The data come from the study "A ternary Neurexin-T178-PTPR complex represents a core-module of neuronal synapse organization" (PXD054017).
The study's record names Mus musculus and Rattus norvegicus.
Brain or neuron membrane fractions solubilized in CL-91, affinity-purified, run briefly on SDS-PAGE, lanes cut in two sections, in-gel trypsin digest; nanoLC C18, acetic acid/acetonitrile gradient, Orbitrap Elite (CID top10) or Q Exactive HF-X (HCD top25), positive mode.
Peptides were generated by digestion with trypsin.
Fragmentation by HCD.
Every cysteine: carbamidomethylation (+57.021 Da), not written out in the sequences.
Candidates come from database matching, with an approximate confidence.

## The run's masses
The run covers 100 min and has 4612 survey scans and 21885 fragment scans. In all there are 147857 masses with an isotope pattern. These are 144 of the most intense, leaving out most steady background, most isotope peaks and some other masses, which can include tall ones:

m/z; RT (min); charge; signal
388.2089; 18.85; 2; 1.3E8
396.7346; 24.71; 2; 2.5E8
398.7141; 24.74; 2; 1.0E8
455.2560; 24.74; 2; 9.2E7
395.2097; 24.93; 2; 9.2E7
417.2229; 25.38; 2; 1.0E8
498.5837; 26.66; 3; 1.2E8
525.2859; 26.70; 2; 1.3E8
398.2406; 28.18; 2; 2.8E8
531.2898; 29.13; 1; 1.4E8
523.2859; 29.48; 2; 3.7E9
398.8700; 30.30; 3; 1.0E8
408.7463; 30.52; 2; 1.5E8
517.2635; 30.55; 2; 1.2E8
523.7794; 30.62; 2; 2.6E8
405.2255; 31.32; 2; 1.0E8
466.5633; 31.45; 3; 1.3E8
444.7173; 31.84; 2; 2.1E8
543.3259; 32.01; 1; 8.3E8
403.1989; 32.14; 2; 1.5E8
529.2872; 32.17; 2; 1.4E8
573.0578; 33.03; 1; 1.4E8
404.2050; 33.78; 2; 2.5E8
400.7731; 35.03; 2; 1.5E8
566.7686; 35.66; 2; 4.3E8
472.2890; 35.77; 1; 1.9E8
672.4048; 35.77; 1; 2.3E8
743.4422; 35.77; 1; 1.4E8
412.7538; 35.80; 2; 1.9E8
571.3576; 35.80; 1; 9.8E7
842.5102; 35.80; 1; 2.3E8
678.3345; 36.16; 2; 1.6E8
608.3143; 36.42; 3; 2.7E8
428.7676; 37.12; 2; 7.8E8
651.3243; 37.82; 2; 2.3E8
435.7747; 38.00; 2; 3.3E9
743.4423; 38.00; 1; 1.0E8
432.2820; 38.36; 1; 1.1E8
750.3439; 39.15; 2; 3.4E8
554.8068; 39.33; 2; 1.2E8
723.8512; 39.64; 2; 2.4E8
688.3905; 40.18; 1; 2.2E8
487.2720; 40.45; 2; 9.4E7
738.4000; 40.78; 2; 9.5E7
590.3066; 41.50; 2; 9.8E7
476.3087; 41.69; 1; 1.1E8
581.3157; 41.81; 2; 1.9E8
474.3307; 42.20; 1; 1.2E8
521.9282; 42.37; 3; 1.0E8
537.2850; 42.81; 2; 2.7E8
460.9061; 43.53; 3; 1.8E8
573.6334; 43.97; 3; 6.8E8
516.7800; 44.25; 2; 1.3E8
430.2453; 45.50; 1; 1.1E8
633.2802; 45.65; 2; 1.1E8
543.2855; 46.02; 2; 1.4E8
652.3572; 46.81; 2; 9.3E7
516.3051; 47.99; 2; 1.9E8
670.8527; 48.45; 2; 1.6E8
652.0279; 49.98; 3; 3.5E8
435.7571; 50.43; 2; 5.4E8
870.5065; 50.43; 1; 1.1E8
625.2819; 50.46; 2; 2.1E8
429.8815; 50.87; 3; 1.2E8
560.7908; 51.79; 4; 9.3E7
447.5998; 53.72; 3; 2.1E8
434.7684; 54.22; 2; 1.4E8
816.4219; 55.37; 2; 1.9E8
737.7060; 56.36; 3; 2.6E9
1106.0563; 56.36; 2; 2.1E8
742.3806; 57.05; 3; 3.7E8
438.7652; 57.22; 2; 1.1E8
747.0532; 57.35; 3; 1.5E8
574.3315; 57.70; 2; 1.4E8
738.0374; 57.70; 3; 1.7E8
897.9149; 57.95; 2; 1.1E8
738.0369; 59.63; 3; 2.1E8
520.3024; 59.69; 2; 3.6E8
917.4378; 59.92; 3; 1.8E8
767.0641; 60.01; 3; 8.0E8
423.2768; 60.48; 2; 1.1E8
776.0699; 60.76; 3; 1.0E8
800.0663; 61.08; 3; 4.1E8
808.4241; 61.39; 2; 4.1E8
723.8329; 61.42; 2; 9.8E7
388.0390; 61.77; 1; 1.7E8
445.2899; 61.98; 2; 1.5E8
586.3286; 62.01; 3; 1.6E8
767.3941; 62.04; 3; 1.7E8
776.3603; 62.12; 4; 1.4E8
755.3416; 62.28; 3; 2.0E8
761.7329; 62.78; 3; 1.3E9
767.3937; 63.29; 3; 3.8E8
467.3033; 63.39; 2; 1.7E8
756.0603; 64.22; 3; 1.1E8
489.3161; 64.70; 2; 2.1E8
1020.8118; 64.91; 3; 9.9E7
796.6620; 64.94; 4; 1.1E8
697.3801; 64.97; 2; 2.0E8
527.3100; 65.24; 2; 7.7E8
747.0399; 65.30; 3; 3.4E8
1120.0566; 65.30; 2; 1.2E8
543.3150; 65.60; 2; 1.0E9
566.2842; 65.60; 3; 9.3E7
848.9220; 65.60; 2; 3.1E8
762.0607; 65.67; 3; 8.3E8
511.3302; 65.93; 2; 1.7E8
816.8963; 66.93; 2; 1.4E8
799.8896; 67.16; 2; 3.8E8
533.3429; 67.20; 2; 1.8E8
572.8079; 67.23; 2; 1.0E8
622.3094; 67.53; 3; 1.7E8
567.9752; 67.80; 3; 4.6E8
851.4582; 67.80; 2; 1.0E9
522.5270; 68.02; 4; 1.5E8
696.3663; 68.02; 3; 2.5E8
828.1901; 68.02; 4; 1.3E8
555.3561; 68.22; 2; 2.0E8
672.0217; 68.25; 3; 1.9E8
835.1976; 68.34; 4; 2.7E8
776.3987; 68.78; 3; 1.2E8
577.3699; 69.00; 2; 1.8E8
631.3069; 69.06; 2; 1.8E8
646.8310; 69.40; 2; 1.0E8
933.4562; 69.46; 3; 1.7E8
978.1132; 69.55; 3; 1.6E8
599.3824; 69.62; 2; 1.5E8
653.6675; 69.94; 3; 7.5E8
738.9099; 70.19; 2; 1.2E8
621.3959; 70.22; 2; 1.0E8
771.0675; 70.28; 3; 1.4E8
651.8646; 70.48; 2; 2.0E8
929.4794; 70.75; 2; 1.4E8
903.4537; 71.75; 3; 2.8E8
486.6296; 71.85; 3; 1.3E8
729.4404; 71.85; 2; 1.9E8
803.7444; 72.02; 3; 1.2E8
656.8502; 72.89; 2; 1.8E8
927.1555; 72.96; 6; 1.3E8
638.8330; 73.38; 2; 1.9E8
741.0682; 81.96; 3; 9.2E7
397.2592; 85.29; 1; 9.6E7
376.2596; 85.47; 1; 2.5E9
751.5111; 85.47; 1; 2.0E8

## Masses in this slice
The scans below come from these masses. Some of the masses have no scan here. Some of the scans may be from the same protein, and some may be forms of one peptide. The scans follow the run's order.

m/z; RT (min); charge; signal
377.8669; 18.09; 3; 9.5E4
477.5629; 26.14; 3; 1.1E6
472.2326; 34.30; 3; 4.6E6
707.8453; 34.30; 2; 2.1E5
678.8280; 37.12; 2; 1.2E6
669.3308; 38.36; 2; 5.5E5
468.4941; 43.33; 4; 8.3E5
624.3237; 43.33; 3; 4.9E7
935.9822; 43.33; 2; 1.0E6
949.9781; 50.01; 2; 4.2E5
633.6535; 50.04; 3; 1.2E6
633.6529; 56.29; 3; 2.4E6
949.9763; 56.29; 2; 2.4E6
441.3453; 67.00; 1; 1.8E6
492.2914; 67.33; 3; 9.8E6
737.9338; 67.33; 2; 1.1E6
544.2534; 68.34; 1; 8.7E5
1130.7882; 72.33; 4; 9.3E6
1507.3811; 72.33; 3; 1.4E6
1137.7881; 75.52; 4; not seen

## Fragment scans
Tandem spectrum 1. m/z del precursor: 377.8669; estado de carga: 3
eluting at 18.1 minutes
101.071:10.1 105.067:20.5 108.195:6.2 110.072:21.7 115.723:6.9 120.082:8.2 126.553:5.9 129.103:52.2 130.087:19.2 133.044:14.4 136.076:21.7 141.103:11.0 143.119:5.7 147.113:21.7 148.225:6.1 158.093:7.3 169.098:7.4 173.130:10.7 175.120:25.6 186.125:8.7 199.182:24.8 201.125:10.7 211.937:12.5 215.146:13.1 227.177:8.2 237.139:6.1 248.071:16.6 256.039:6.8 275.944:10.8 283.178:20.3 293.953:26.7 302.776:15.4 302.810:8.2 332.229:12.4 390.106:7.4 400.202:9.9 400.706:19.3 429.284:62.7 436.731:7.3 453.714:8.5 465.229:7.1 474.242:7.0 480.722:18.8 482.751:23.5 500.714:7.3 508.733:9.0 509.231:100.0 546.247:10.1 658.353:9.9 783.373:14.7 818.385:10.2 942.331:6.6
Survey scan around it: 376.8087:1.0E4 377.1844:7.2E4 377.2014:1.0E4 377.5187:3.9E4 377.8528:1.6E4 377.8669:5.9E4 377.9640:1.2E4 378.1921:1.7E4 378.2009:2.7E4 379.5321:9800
ID: ILSCNDPGKK, 0.99
Protein: TBC1 domain family member 24 (Tbc1d24, A0A0G2K5B0, Rattus norvegicus)
Identified fragments:
mz,ion
429.284,y4
129.103,y1-H2O
199.182,a2
147.113,y1
283.178,int(PGK)
130.087,y1-NH3
133.044,imm C(cam)
215.146,y4²⁺
332.229,y3
818.385,y7
658.353,y6
227.177,b2
390.106,int(CND)
474.242,b4

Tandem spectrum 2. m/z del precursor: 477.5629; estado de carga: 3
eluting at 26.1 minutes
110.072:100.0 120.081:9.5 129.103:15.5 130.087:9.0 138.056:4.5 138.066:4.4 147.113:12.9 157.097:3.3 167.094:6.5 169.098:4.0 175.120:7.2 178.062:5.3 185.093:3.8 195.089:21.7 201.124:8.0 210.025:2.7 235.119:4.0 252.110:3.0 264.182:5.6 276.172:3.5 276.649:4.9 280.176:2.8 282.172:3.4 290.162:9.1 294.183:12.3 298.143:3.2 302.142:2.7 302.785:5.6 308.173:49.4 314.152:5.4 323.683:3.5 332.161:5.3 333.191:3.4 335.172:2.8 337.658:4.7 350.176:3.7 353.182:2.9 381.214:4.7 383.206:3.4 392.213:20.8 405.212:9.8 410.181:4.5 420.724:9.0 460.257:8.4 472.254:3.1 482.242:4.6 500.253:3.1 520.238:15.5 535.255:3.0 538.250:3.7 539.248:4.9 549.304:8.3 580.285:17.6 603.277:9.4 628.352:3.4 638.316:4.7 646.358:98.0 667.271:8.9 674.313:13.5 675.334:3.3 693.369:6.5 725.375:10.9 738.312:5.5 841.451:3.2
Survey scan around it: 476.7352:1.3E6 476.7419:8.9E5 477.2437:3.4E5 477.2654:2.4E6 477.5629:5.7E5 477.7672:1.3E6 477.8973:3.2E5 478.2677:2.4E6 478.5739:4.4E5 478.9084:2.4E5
ID: ASHNIGIAM[+15.9949]DTER, 0.99
Protein: Dihydrolipoamide acetyltransferase component of pyruvate dehydrogenase complex (Dbt, F7EMY8, Rattus norvegicus)
Identified fragments:
mz,ion
110.072,imm H
580.285,b6
520.238,y4
674.313,y6-CH4SO
405.212,y3
603.277,y5-CH4SO
667.271,y5
175.120,y1
693.369,b7
738.312,y6
410.181,b4
252.110,y4-NH3²⁺

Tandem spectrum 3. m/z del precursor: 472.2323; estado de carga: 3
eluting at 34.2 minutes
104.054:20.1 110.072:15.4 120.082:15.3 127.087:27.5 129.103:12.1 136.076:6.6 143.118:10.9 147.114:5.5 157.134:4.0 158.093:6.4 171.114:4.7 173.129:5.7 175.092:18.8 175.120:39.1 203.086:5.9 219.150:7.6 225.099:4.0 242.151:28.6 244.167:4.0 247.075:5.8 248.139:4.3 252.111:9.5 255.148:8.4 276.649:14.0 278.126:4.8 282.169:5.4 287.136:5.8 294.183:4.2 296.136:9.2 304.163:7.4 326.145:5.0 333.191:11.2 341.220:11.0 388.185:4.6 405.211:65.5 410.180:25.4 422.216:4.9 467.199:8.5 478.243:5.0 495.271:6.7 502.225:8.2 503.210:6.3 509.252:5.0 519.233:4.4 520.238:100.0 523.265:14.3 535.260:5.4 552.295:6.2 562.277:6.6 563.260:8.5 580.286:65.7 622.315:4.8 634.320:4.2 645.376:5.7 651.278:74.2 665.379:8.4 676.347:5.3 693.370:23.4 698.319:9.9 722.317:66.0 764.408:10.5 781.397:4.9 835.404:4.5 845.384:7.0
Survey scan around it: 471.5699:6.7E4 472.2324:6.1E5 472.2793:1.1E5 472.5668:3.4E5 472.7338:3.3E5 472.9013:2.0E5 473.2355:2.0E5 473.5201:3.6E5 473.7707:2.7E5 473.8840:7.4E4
Against scan 2, the neutral mass is about 15.99 Da lighter. Recurring here: that scan's b4, b6, b7, y1, y3 and y4. Moved by the same mass: scan 2's y5 to 651.278, y6 to 722.317.
ID: ASHNIGIAMDTER, 0.99
Protein: Dihydrolipoamide acetyltransferase component of pyruvate dehydrogenase complex (Dbt, F7EMY8, Rattus norvegicus)
Identified fragments:
mz,ion
520.238,y4
651.278,y5
722.317,y6
580.286,b6
405.211,y3
175.120,y1
242.151,int(GIA)
410.180,b4
693.370,b7
104.054,imm M
175.092,int(AM-CO)
110.072,imm H
523.265,b5
143.118,int(IG-CO)
764.408,b8
252.111,y4-NH3²⁺
296.136,b3
563.260,b6-NH3
665.379,a7
502.225,y4-H2O
304.163,y2
495.271,a5
562.277,b6-H2O
158.093,y1-NH3
503.210,y4-NH3
552.295,a6
203.086,int(AM)
247.075,int(MD)
287.136,y2-NH3
676.347,b7-NH3
326.145,y5²⁺
422.216,int(HNIG)
278.126,b3-H2O
171.114,int(IG)
388.185,y3-NH3
835.404,y7
225.099,int(SH)

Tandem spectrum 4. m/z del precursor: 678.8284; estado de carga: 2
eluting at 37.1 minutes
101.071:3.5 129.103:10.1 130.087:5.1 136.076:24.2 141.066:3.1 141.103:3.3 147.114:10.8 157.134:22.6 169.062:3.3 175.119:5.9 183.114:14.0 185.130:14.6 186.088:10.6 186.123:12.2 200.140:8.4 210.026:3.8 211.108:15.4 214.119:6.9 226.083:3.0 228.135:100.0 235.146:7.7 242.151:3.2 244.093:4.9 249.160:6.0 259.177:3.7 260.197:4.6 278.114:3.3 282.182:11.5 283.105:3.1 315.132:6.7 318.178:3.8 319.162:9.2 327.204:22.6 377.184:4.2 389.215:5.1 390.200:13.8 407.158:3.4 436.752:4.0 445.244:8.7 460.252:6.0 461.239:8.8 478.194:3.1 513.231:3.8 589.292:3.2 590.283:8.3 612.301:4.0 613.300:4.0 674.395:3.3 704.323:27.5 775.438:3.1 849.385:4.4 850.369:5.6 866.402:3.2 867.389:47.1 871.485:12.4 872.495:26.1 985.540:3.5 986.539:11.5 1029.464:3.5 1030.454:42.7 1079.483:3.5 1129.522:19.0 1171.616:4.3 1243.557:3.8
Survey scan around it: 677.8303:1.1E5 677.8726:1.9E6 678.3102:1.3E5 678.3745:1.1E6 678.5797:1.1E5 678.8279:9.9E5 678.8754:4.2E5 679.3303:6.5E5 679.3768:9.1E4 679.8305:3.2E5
ID: INVYYNEAAGN[+0.9840]K, 0.95
Protein: Tubulin beta-2A chain (Tubb2a, Q7TMM9, Mus musculus)
Identified fragments:
mz,ion
228.135,b2
867.389,y8
1030.454,y9
704.323,y7
136.076,imm Y
327.204,b3
1129.522,y10
211.108,b2-NH3
390.200,y4
186.123,int(NV-CO)
147.114,y1
129.103,y1-H2O
319.162,y3
461.239,y5
200.140,a2
590.283,y6
214.119,int(NV)
315.132,int(NEA)
850.369,y8-NH3
130.087,y1-NH3
244.093,int(NE)
849.385,y8-H2O
377.184,int(NVY)
1243.557,y11
407.158,int(YNE)
278.114,int(YN)
478.194,int(YNEA)
226.083,int(NE-H2O)

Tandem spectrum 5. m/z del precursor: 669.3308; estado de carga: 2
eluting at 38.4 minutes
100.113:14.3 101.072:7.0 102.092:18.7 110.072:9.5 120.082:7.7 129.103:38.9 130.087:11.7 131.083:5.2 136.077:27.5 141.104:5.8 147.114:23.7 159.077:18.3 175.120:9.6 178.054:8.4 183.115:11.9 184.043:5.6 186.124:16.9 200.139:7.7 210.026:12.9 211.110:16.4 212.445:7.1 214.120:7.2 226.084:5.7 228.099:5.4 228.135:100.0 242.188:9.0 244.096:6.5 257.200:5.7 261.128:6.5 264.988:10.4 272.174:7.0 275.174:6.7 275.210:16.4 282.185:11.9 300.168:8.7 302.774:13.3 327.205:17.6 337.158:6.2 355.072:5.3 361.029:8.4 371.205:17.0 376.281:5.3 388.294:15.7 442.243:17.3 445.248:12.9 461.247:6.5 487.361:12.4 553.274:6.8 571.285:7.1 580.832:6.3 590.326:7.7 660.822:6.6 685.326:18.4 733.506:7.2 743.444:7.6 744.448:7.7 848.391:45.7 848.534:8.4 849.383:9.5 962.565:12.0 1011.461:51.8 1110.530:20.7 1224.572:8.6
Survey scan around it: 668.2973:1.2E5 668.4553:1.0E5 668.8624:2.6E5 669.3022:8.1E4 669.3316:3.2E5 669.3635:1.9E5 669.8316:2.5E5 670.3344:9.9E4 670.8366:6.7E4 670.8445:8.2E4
ID: not identified

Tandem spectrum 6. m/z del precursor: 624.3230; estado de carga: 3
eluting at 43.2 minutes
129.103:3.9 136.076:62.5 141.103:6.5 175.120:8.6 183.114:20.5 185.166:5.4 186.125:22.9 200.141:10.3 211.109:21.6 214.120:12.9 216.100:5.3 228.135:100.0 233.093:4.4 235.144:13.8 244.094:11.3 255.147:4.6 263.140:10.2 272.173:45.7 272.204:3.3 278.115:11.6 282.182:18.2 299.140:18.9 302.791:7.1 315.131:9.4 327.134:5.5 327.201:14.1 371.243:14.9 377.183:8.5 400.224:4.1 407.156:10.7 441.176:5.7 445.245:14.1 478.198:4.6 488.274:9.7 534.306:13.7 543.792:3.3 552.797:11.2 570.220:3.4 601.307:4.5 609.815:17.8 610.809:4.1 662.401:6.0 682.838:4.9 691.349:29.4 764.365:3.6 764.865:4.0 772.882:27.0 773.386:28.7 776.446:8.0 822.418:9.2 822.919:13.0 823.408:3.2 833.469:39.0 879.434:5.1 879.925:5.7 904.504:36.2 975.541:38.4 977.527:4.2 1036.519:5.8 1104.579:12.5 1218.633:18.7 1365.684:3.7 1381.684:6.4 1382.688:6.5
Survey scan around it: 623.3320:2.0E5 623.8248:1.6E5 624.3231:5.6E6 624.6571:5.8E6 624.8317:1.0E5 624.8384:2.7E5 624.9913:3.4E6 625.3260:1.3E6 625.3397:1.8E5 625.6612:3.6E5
Against scan 4, the neutral mass is about 514.30 Da heavier. Shared peaks include that scan's b2 and b3. Shifted by that mass: scan 4's y3 to 833.469 (y7 here), y4 to 904.504 (y8 here), y5 to 975.541 (y9 here), y6 to 1104.579 (y10 here), y7 to 1218.633 (y11 here).
ID: INVYYNEAAGNKYVPR, 0.99
Protein: Tubulin beta-2A chain (Tubb2a, Q7TMM9, Mus musculus)
Identified fragments:
mz,ion
228.135,b2
136.076,imm Y
272.173,y2
833.469,y7
975.541,y9
904.504,y8
691.349,y12²⁺
773.386,y13²⁺ iso1
772.882,y13²⁺
186.125,y3²⁺
211.109,b2-NH3
299.140,int(YY-CO)
1218.633,y11
609.815,y11²⁺
371.243,y3
327.201,b3
235.144,int(VY-CO)
534.306,y4
822.919,y14²⁺ iso1
214.120,int(NV)
1104.579,y10
278.115,int(YN)
244.094,int(NE)
552.797,y10²⁺
407.156,int(YNE)
200.141,a2
263.140,int(VY)
488.274,y9²⁺
315.131,int(NEA)
822.418,y14²⁺
175.120,y1
377.183,int(NVY)
776.446,y6
1382.688,y12 iso1
1381.684,y12
662.401,y5
441.176,int(YYN)
327.134,int(YY)
216.100,int(NE-CO)
879.434,y15²⁺
682.838,y12-NH3²⁺
255.147,y2-NH3
478.198,int(YNEA)
601.307,y11-NH3²⁺
764.865,y13-NH3²⁺ iso1
764.365,y13-NH3²⁺
570.220,int(YYNE)
543.792,y10-H2O²⁺

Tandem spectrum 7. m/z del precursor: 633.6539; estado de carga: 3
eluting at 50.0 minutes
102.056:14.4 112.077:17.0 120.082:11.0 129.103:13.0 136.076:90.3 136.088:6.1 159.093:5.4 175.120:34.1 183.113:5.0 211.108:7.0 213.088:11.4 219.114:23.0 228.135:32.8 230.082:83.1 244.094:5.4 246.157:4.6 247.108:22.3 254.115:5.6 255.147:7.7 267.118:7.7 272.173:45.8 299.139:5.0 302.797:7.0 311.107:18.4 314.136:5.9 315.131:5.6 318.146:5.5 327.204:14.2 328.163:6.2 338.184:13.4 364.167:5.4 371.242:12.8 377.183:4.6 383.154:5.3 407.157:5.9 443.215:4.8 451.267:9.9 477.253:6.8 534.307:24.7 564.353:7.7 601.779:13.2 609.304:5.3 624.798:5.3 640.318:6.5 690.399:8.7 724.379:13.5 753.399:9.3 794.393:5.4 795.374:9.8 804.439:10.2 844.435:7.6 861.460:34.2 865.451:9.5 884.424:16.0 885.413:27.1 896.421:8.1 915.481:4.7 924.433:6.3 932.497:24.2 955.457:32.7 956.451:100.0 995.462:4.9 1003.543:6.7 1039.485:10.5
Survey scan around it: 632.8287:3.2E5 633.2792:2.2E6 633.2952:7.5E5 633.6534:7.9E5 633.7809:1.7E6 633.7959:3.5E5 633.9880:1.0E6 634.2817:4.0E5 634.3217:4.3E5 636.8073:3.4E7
Relative to scan 6, the neutral mass is about 27.99 Da heavier. Recurring here: that scan's b2, b3, y1, y2, y3 and y4. Shifted by that mass: scan 6's y5 to 690.399, y6 to 804.439, y7 to 861.460, y8 to 932.497, y9 to 1003.543.
ID: INVYYNEAAGNK[+27.9949]YVPR, 0.90
Protein: Tubulin beta-2A chain (Tubb2a, Q7TMM9, Mus musculus)
Identified fragments:
mz,ion
136.076,imm Y
272.173,y2
861.460,y7
175.120,y1
228.135,b2
534.307,y4
932.497,y8
884.424,y15-H2O²⁺
102.056,imm E
327.204,b3
371.242,y3
804.439,y6
690.399,y5
896.421,b7
255.147,y2-NH3
844.435,y7-NH3
211.108,b2-NH3
1003.543,y9
328.163,int(GNK[+27.9949])
407.157,int(YNE)
315.131,int(NEA)
915.481,y8-NH3
377.183,int(NVY)

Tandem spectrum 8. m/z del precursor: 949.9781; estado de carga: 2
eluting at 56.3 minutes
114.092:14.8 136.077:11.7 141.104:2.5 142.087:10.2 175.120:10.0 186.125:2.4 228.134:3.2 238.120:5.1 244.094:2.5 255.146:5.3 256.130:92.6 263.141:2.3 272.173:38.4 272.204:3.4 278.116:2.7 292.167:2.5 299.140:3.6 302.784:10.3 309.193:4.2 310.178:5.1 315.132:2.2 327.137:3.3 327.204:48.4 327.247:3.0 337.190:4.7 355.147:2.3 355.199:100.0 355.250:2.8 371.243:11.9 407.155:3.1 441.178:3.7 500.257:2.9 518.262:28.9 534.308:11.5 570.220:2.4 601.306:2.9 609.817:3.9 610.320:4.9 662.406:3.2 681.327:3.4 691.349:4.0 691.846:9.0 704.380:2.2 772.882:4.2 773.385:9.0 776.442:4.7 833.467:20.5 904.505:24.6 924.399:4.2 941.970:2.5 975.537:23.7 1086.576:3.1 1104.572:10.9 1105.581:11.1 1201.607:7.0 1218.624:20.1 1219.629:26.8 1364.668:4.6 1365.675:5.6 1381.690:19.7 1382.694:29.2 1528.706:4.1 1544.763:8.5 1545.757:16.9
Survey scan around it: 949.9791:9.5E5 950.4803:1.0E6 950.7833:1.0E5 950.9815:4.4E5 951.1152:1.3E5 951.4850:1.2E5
The same neutral mass as scan 7, at another charge, but 6 min later. A modification may sit on another residue here, which would move the fragments between the two sites. Shared peaks include scan 7's y1, y2, y3 and y4.
ID: [+27.9949]-INVYYNEAAGNKYVPR, 0.90
Protein: Tubulin beta-2A chain (Tubb2a, Q7TMM9, Mus musculus)
Identified fragments:
mz,ion
355.199,b3
256.130,b2
327.204,a3
272.173,y2
1382.694,y12 iso1
518.262,b4
1219.629,y11 iso1
904.505,y8
975.537,y9
833.467,y7
1218.624,y11
1381.690,y12
114.092,a1
371.243,y3
136.077,imm Y
534.308,y4
1105.581,y10 iso1
1104.572,y10
142.087,b1
175.120,y1
1544.763,y13
1201.607,y11-NH3
1365.675,y12-NH3 iso1
255.146,y2-NH3
238.120,b2-H2O
610.320,y11²⁺ iso1
337.190,b3-H2O
776.442,y6
1364.668,y12-NH3
772.882,y13²⁺
1528.706,b13
691.349,y12²⁺
609.817,y11²⁺
441.178,int(YYN)
299.140,int(YY-CO)
681.327,b5
327.137,int(YY)
662.406,y5
228.134,a2
1086.576,y10-H2O
407.155,int(YNE)
500.257,b4-H2O
601.306,y11-NH3²⁺
278.116,int(YN)
292.167,int(KY)
244.094,int(NE)
570.220,int(YYNE)
263.141,int(VY)
315.132,int(NEA)

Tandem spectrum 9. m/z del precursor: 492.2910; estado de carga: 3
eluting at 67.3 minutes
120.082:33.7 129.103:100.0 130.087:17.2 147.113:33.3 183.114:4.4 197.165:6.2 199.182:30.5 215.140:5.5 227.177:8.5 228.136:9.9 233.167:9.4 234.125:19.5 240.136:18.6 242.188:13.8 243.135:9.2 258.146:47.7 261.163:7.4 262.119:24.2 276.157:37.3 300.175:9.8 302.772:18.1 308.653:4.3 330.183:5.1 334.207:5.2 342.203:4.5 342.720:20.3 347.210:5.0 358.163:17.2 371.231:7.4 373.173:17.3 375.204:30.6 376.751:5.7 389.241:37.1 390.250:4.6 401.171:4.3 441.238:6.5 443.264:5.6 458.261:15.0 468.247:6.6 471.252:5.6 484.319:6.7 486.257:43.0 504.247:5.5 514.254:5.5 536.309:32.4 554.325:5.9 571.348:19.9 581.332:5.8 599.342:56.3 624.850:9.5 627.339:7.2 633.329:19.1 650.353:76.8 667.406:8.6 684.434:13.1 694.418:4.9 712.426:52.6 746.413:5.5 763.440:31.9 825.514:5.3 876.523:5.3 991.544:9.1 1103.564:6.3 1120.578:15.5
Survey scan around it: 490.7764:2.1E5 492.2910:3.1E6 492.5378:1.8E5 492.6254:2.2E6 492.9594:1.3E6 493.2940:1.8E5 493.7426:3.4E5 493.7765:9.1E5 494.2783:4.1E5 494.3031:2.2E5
ID: ILKEDILNFLEK, 0.99
Protein: Dihydrolipoamide acetyltransferase component of pyruvate dehydrogenase complex (Dbt, F7EMY8, Rattus norvegicus)
Identified fragments:
mz,ion
129.103,y1-H2O
650.353,y5
599.342,b5
712.426,b6
258.146,y2-H2O
486.257,int(LKED)
276.157,y2
389.241,y3
120.082,imm F
147.113,y1
536.309,y4
763.440,y6
375.204,int(LNF)
199.182,a2
262.119,int(NF)
571.348,a5
234.125,int(NF-CO)
633.329,y5-NH3
373.173,int(KED)
358.163,int(EDI)
130.087,y1-NH3
242.188,int(LK)
684.434,a6
228.136,int(LN)
300.175,b5²⁺
624.850,y10²⁺
233.167,int(FL-CO)
243.135,int(LE)
991.544,y8
227.177,b2
261.163,int(FL)
371.231,y3-H2O
484.319,b4
1103.564,y9-NH3
581.332,b5-H2O
504.247,int(NFLE)
215.140,int(LE-CO)
746.413,y6-NH3
876.523,y7
825.514,b7
694.418,b6-H2O
342.203,int(DIL)

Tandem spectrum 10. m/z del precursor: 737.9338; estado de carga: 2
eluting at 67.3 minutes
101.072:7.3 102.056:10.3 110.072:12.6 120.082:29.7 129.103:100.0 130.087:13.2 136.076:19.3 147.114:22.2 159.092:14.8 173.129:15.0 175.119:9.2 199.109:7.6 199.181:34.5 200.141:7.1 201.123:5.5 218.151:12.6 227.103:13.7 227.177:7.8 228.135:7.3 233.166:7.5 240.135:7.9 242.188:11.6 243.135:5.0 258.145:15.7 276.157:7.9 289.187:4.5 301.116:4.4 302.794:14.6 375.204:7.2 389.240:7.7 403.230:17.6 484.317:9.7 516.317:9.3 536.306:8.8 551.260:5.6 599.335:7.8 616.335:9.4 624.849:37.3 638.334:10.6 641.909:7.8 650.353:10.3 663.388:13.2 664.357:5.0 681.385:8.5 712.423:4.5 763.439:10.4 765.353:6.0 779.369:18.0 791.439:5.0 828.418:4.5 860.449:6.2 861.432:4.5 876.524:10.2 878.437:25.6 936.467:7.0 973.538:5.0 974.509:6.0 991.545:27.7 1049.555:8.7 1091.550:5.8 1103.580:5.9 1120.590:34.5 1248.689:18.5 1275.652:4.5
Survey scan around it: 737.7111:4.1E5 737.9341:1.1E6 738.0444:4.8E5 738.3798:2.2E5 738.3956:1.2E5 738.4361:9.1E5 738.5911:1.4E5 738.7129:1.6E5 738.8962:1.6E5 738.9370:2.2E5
The same neutral mass as scan 9, at another charge and at about the same time. Recurring here: that scan's y2, y3, y4, y5, y6, y7, y8 and y10²⁺.
ID: ILKEDILNFLEK, 0.99
Protein: Dihydrolipoamide acetyltransferase component of pyruvate dehydrogenase complex (Dbt, F7EMY8, Rattus norvegicus)
Identified fragments:
mz,ion
129.103,y1-H2O
624.849,y10²⁺
199.181,a2
1120.590,y9
120.082,imm F
991.545,y8
147.114,y1
1248.689,y10
258.145,y2-H2O
130.087,y1-NH3
242.188,int(LK)
763.439,y6
650.353,y5
102.056,imm E
876.524,y7
484.317,b4
616.335,y10-NH3²⁺
536.306,y4
681.385,y11²⁺
276.157,y2
227.177,b2
599.335,b5
389.240,y3
228.135,int(LN)
375.204,int(LNF)
200.141,int(LN-CO)
974.509,y8-NH3
1103.580,y9-NH3
973.538,y8-H2O
243.135,int(LE)
712.423,b6

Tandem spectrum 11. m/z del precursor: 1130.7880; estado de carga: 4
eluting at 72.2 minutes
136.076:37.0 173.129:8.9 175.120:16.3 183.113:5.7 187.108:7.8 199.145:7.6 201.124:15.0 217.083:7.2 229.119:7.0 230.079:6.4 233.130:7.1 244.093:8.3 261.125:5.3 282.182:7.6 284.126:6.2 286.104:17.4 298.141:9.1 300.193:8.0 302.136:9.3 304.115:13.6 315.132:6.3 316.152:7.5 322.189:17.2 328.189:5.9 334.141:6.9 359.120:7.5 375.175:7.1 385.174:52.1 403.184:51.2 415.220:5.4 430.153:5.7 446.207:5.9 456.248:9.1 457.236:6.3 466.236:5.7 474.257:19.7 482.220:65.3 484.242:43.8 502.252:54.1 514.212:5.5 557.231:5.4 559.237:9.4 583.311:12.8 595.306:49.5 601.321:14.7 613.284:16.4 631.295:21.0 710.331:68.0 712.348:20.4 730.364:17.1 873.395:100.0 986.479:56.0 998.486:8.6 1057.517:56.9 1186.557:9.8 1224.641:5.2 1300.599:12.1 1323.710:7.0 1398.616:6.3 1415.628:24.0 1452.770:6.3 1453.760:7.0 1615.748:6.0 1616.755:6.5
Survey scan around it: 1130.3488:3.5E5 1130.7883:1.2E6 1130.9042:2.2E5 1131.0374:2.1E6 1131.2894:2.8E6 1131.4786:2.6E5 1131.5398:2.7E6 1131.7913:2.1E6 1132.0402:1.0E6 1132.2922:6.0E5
ID: VSDTVVEPYNATLSVHQLVENTDETYSIDNEALYDICFR, 0.90
Protein: Tubulin beta-2A chain (Tubb2a, Q7TMM9, Mus musculus)
Identified fragments:
mz,ion
873.395,y6
710.331,y5
482.220,y3
1057.517,y8
986.479,y7
502.252,b5
385.174,b4-H2O
403.184,b4
595.306,y4
484.242,b5-H2O
136.076,imm Y
1415.628,y11
712.348,b7-H2O
474.257,a5
286.104,int(SDT-H2O)
322.189,y2
730.364,b7
175.120,y1
201.124,int(TV)
601.321,b6
304.115,int(SDT)
583.311,b6-H2O
1300.599,y10
1186.557,y9
302.136,b3
298.141,int(DTV-H2O)
456.248,int(LVEN)
173.129,int(TV-CO)
244.093,int(EN)
300.193,int(TVV)
187.108,b2
282.182,int(TVV-H2O)
199.145,int(VV)
316.152,int(DTV)
359.120,int(DNE)
217.083,int(DT)
233.130,int(PY-CO)
229.119,int(VE)
1616.755,y13 iso1
230.079,int(DN)
315.132,int(NEA)
1398.616,y11-NH3
284.126,b3-H2O
1615.748,y13
446.207,int(PYNA)
328.189,int(VVE)
183.113,int(TV-H2O)
415.220,int(DTVV)
261.125,int(PY)

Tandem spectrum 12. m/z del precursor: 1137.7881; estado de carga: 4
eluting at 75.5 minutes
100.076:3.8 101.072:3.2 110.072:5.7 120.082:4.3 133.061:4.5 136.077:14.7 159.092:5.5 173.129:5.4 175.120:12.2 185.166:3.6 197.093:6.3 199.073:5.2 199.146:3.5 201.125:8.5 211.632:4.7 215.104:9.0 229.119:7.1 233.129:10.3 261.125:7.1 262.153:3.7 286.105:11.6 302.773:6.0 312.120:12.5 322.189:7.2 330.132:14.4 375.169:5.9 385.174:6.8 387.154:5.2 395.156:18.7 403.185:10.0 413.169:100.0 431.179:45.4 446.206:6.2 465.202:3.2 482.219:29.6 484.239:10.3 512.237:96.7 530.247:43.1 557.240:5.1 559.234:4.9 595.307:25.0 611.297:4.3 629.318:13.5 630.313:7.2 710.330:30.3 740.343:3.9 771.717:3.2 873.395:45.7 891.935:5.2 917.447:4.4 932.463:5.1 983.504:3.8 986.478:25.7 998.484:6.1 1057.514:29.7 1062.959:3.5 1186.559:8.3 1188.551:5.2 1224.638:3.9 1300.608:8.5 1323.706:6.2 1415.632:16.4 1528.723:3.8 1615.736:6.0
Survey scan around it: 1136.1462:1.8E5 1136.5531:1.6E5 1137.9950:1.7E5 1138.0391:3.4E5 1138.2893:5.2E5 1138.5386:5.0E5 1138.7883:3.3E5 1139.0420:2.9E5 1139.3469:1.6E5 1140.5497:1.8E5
ID: [+27.9949]-VSDTVVEPYNATLSVHQLVENTDETYSIDNEALYDICFR, 0.40
Protein: Tubulin beta-2A chain (Tubb2a, Q7TMM9, Mus musculus), if the peptide is right
Identified fragments:
mz,ion
413.169,b4-H2O
512.237,b5-H2O
873.395,y6
431.179,b4
530.247,b5
710.330,y5
1057.514,y8
482.219,y3
986.478,y7
595.307,y4
1415.632,y11
136.077,imm Y
330.132,b3
629.318,b6
312.120,b3-H2O
175.120,y1
233.129,int(PY-CO)
403.185,a4
215.104,b2
201.125,int(TV)
1300.608,y10
1186.559,y9
322.189,y2
229.119,int(VE)
261.125,int(PY)
197.093,b2-H2O
446.206,int(PYNA)
1615.736,y13
375.169,int(PYN)
110.072,imm H
173.129,int(TV-CO)
611.297,b6-H2O
120.082,imm F
740.343,b7-H2O
1528.723,y12
100.076,a1
199.146,int(VV)
101.072,imm Q

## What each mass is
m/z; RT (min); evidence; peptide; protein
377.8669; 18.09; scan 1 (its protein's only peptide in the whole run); ILSCNDPGKK; Tbc1d24 (rests on one peptide)
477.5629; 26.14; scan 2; ASHNIGIAM[+15.9949]DTER; Dbt
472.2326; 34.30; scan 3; ASHNIGIAMDTER; Dbt
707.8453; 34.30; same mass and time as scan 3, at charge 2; ASHNIGIAMDTER; Dbt
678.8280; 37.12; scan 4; INVYYNEAAGN[+0.9840]K; Tubb2a
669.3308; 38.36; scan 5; not assigned; -
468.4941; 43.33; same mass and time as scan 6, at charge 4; INVYYNEAAGNKYVPR; Tubb2a
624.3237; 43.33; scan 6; INVYYNEAAGNKYVPR; Tubb2a
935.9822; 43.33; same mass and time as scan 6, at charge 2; INVYYNEAAGNKYVPR; Tubb2a
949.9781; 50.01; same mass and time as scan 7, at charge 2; INVYYNEAAGNK[+27.9949]YVPR; Tubb2a
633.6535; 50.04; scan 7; INVYYNEAAGNK[+27.9949]YVPR; Tubb2a
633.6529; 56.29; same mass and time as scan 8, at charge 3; [+27.9949]-INVYYNEAAGNKYVPR; Tubb2a
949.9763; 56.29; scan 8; [+27.9949]-INVYYNEAAGNKYVPR; Tubb2a
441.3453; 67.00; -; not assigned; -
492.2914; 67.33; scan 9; ILKEDILNFLEK; Dbt
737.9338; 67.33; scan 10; ILKEDILNFLEK; Dbt
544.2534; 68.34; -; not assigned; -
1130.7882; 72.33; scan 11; VSDTVVEPYNATLSVHQLVENTDETYSIDNEALYDICFR; Tubb2a
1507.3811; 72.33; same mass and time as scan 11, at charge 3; VSDTVVEPYNATLSVHQLVENTDETYSIDNEALYDICFR; Tubb2a
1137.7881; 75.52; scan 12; [+27.9949]-VSDTVVEPYNATLSVHQLVENTDETYSIDNEALYDICFR (only a guess); Tubb2a, if the peptide is right

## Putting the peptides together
- Scans 2, 3, 9 and 10: 2 peptides of Dihydrolipoamide acetyltransferase component of pyruvate dehydrogenase complex (Dbt, F7EMY8, Rattus norvegicus). These scans cover residues 200-211 and 340-352 of its 482 residues.
- Scans 4, 6, 7, 8 and 11: 3 peptides of Tubulin beta-2A chain (Tubb2a, Q7TMM9, Mus musculus). These scans cover residues 47-62 and 175-213 of its 445 residues. Scan 12 may belong here too.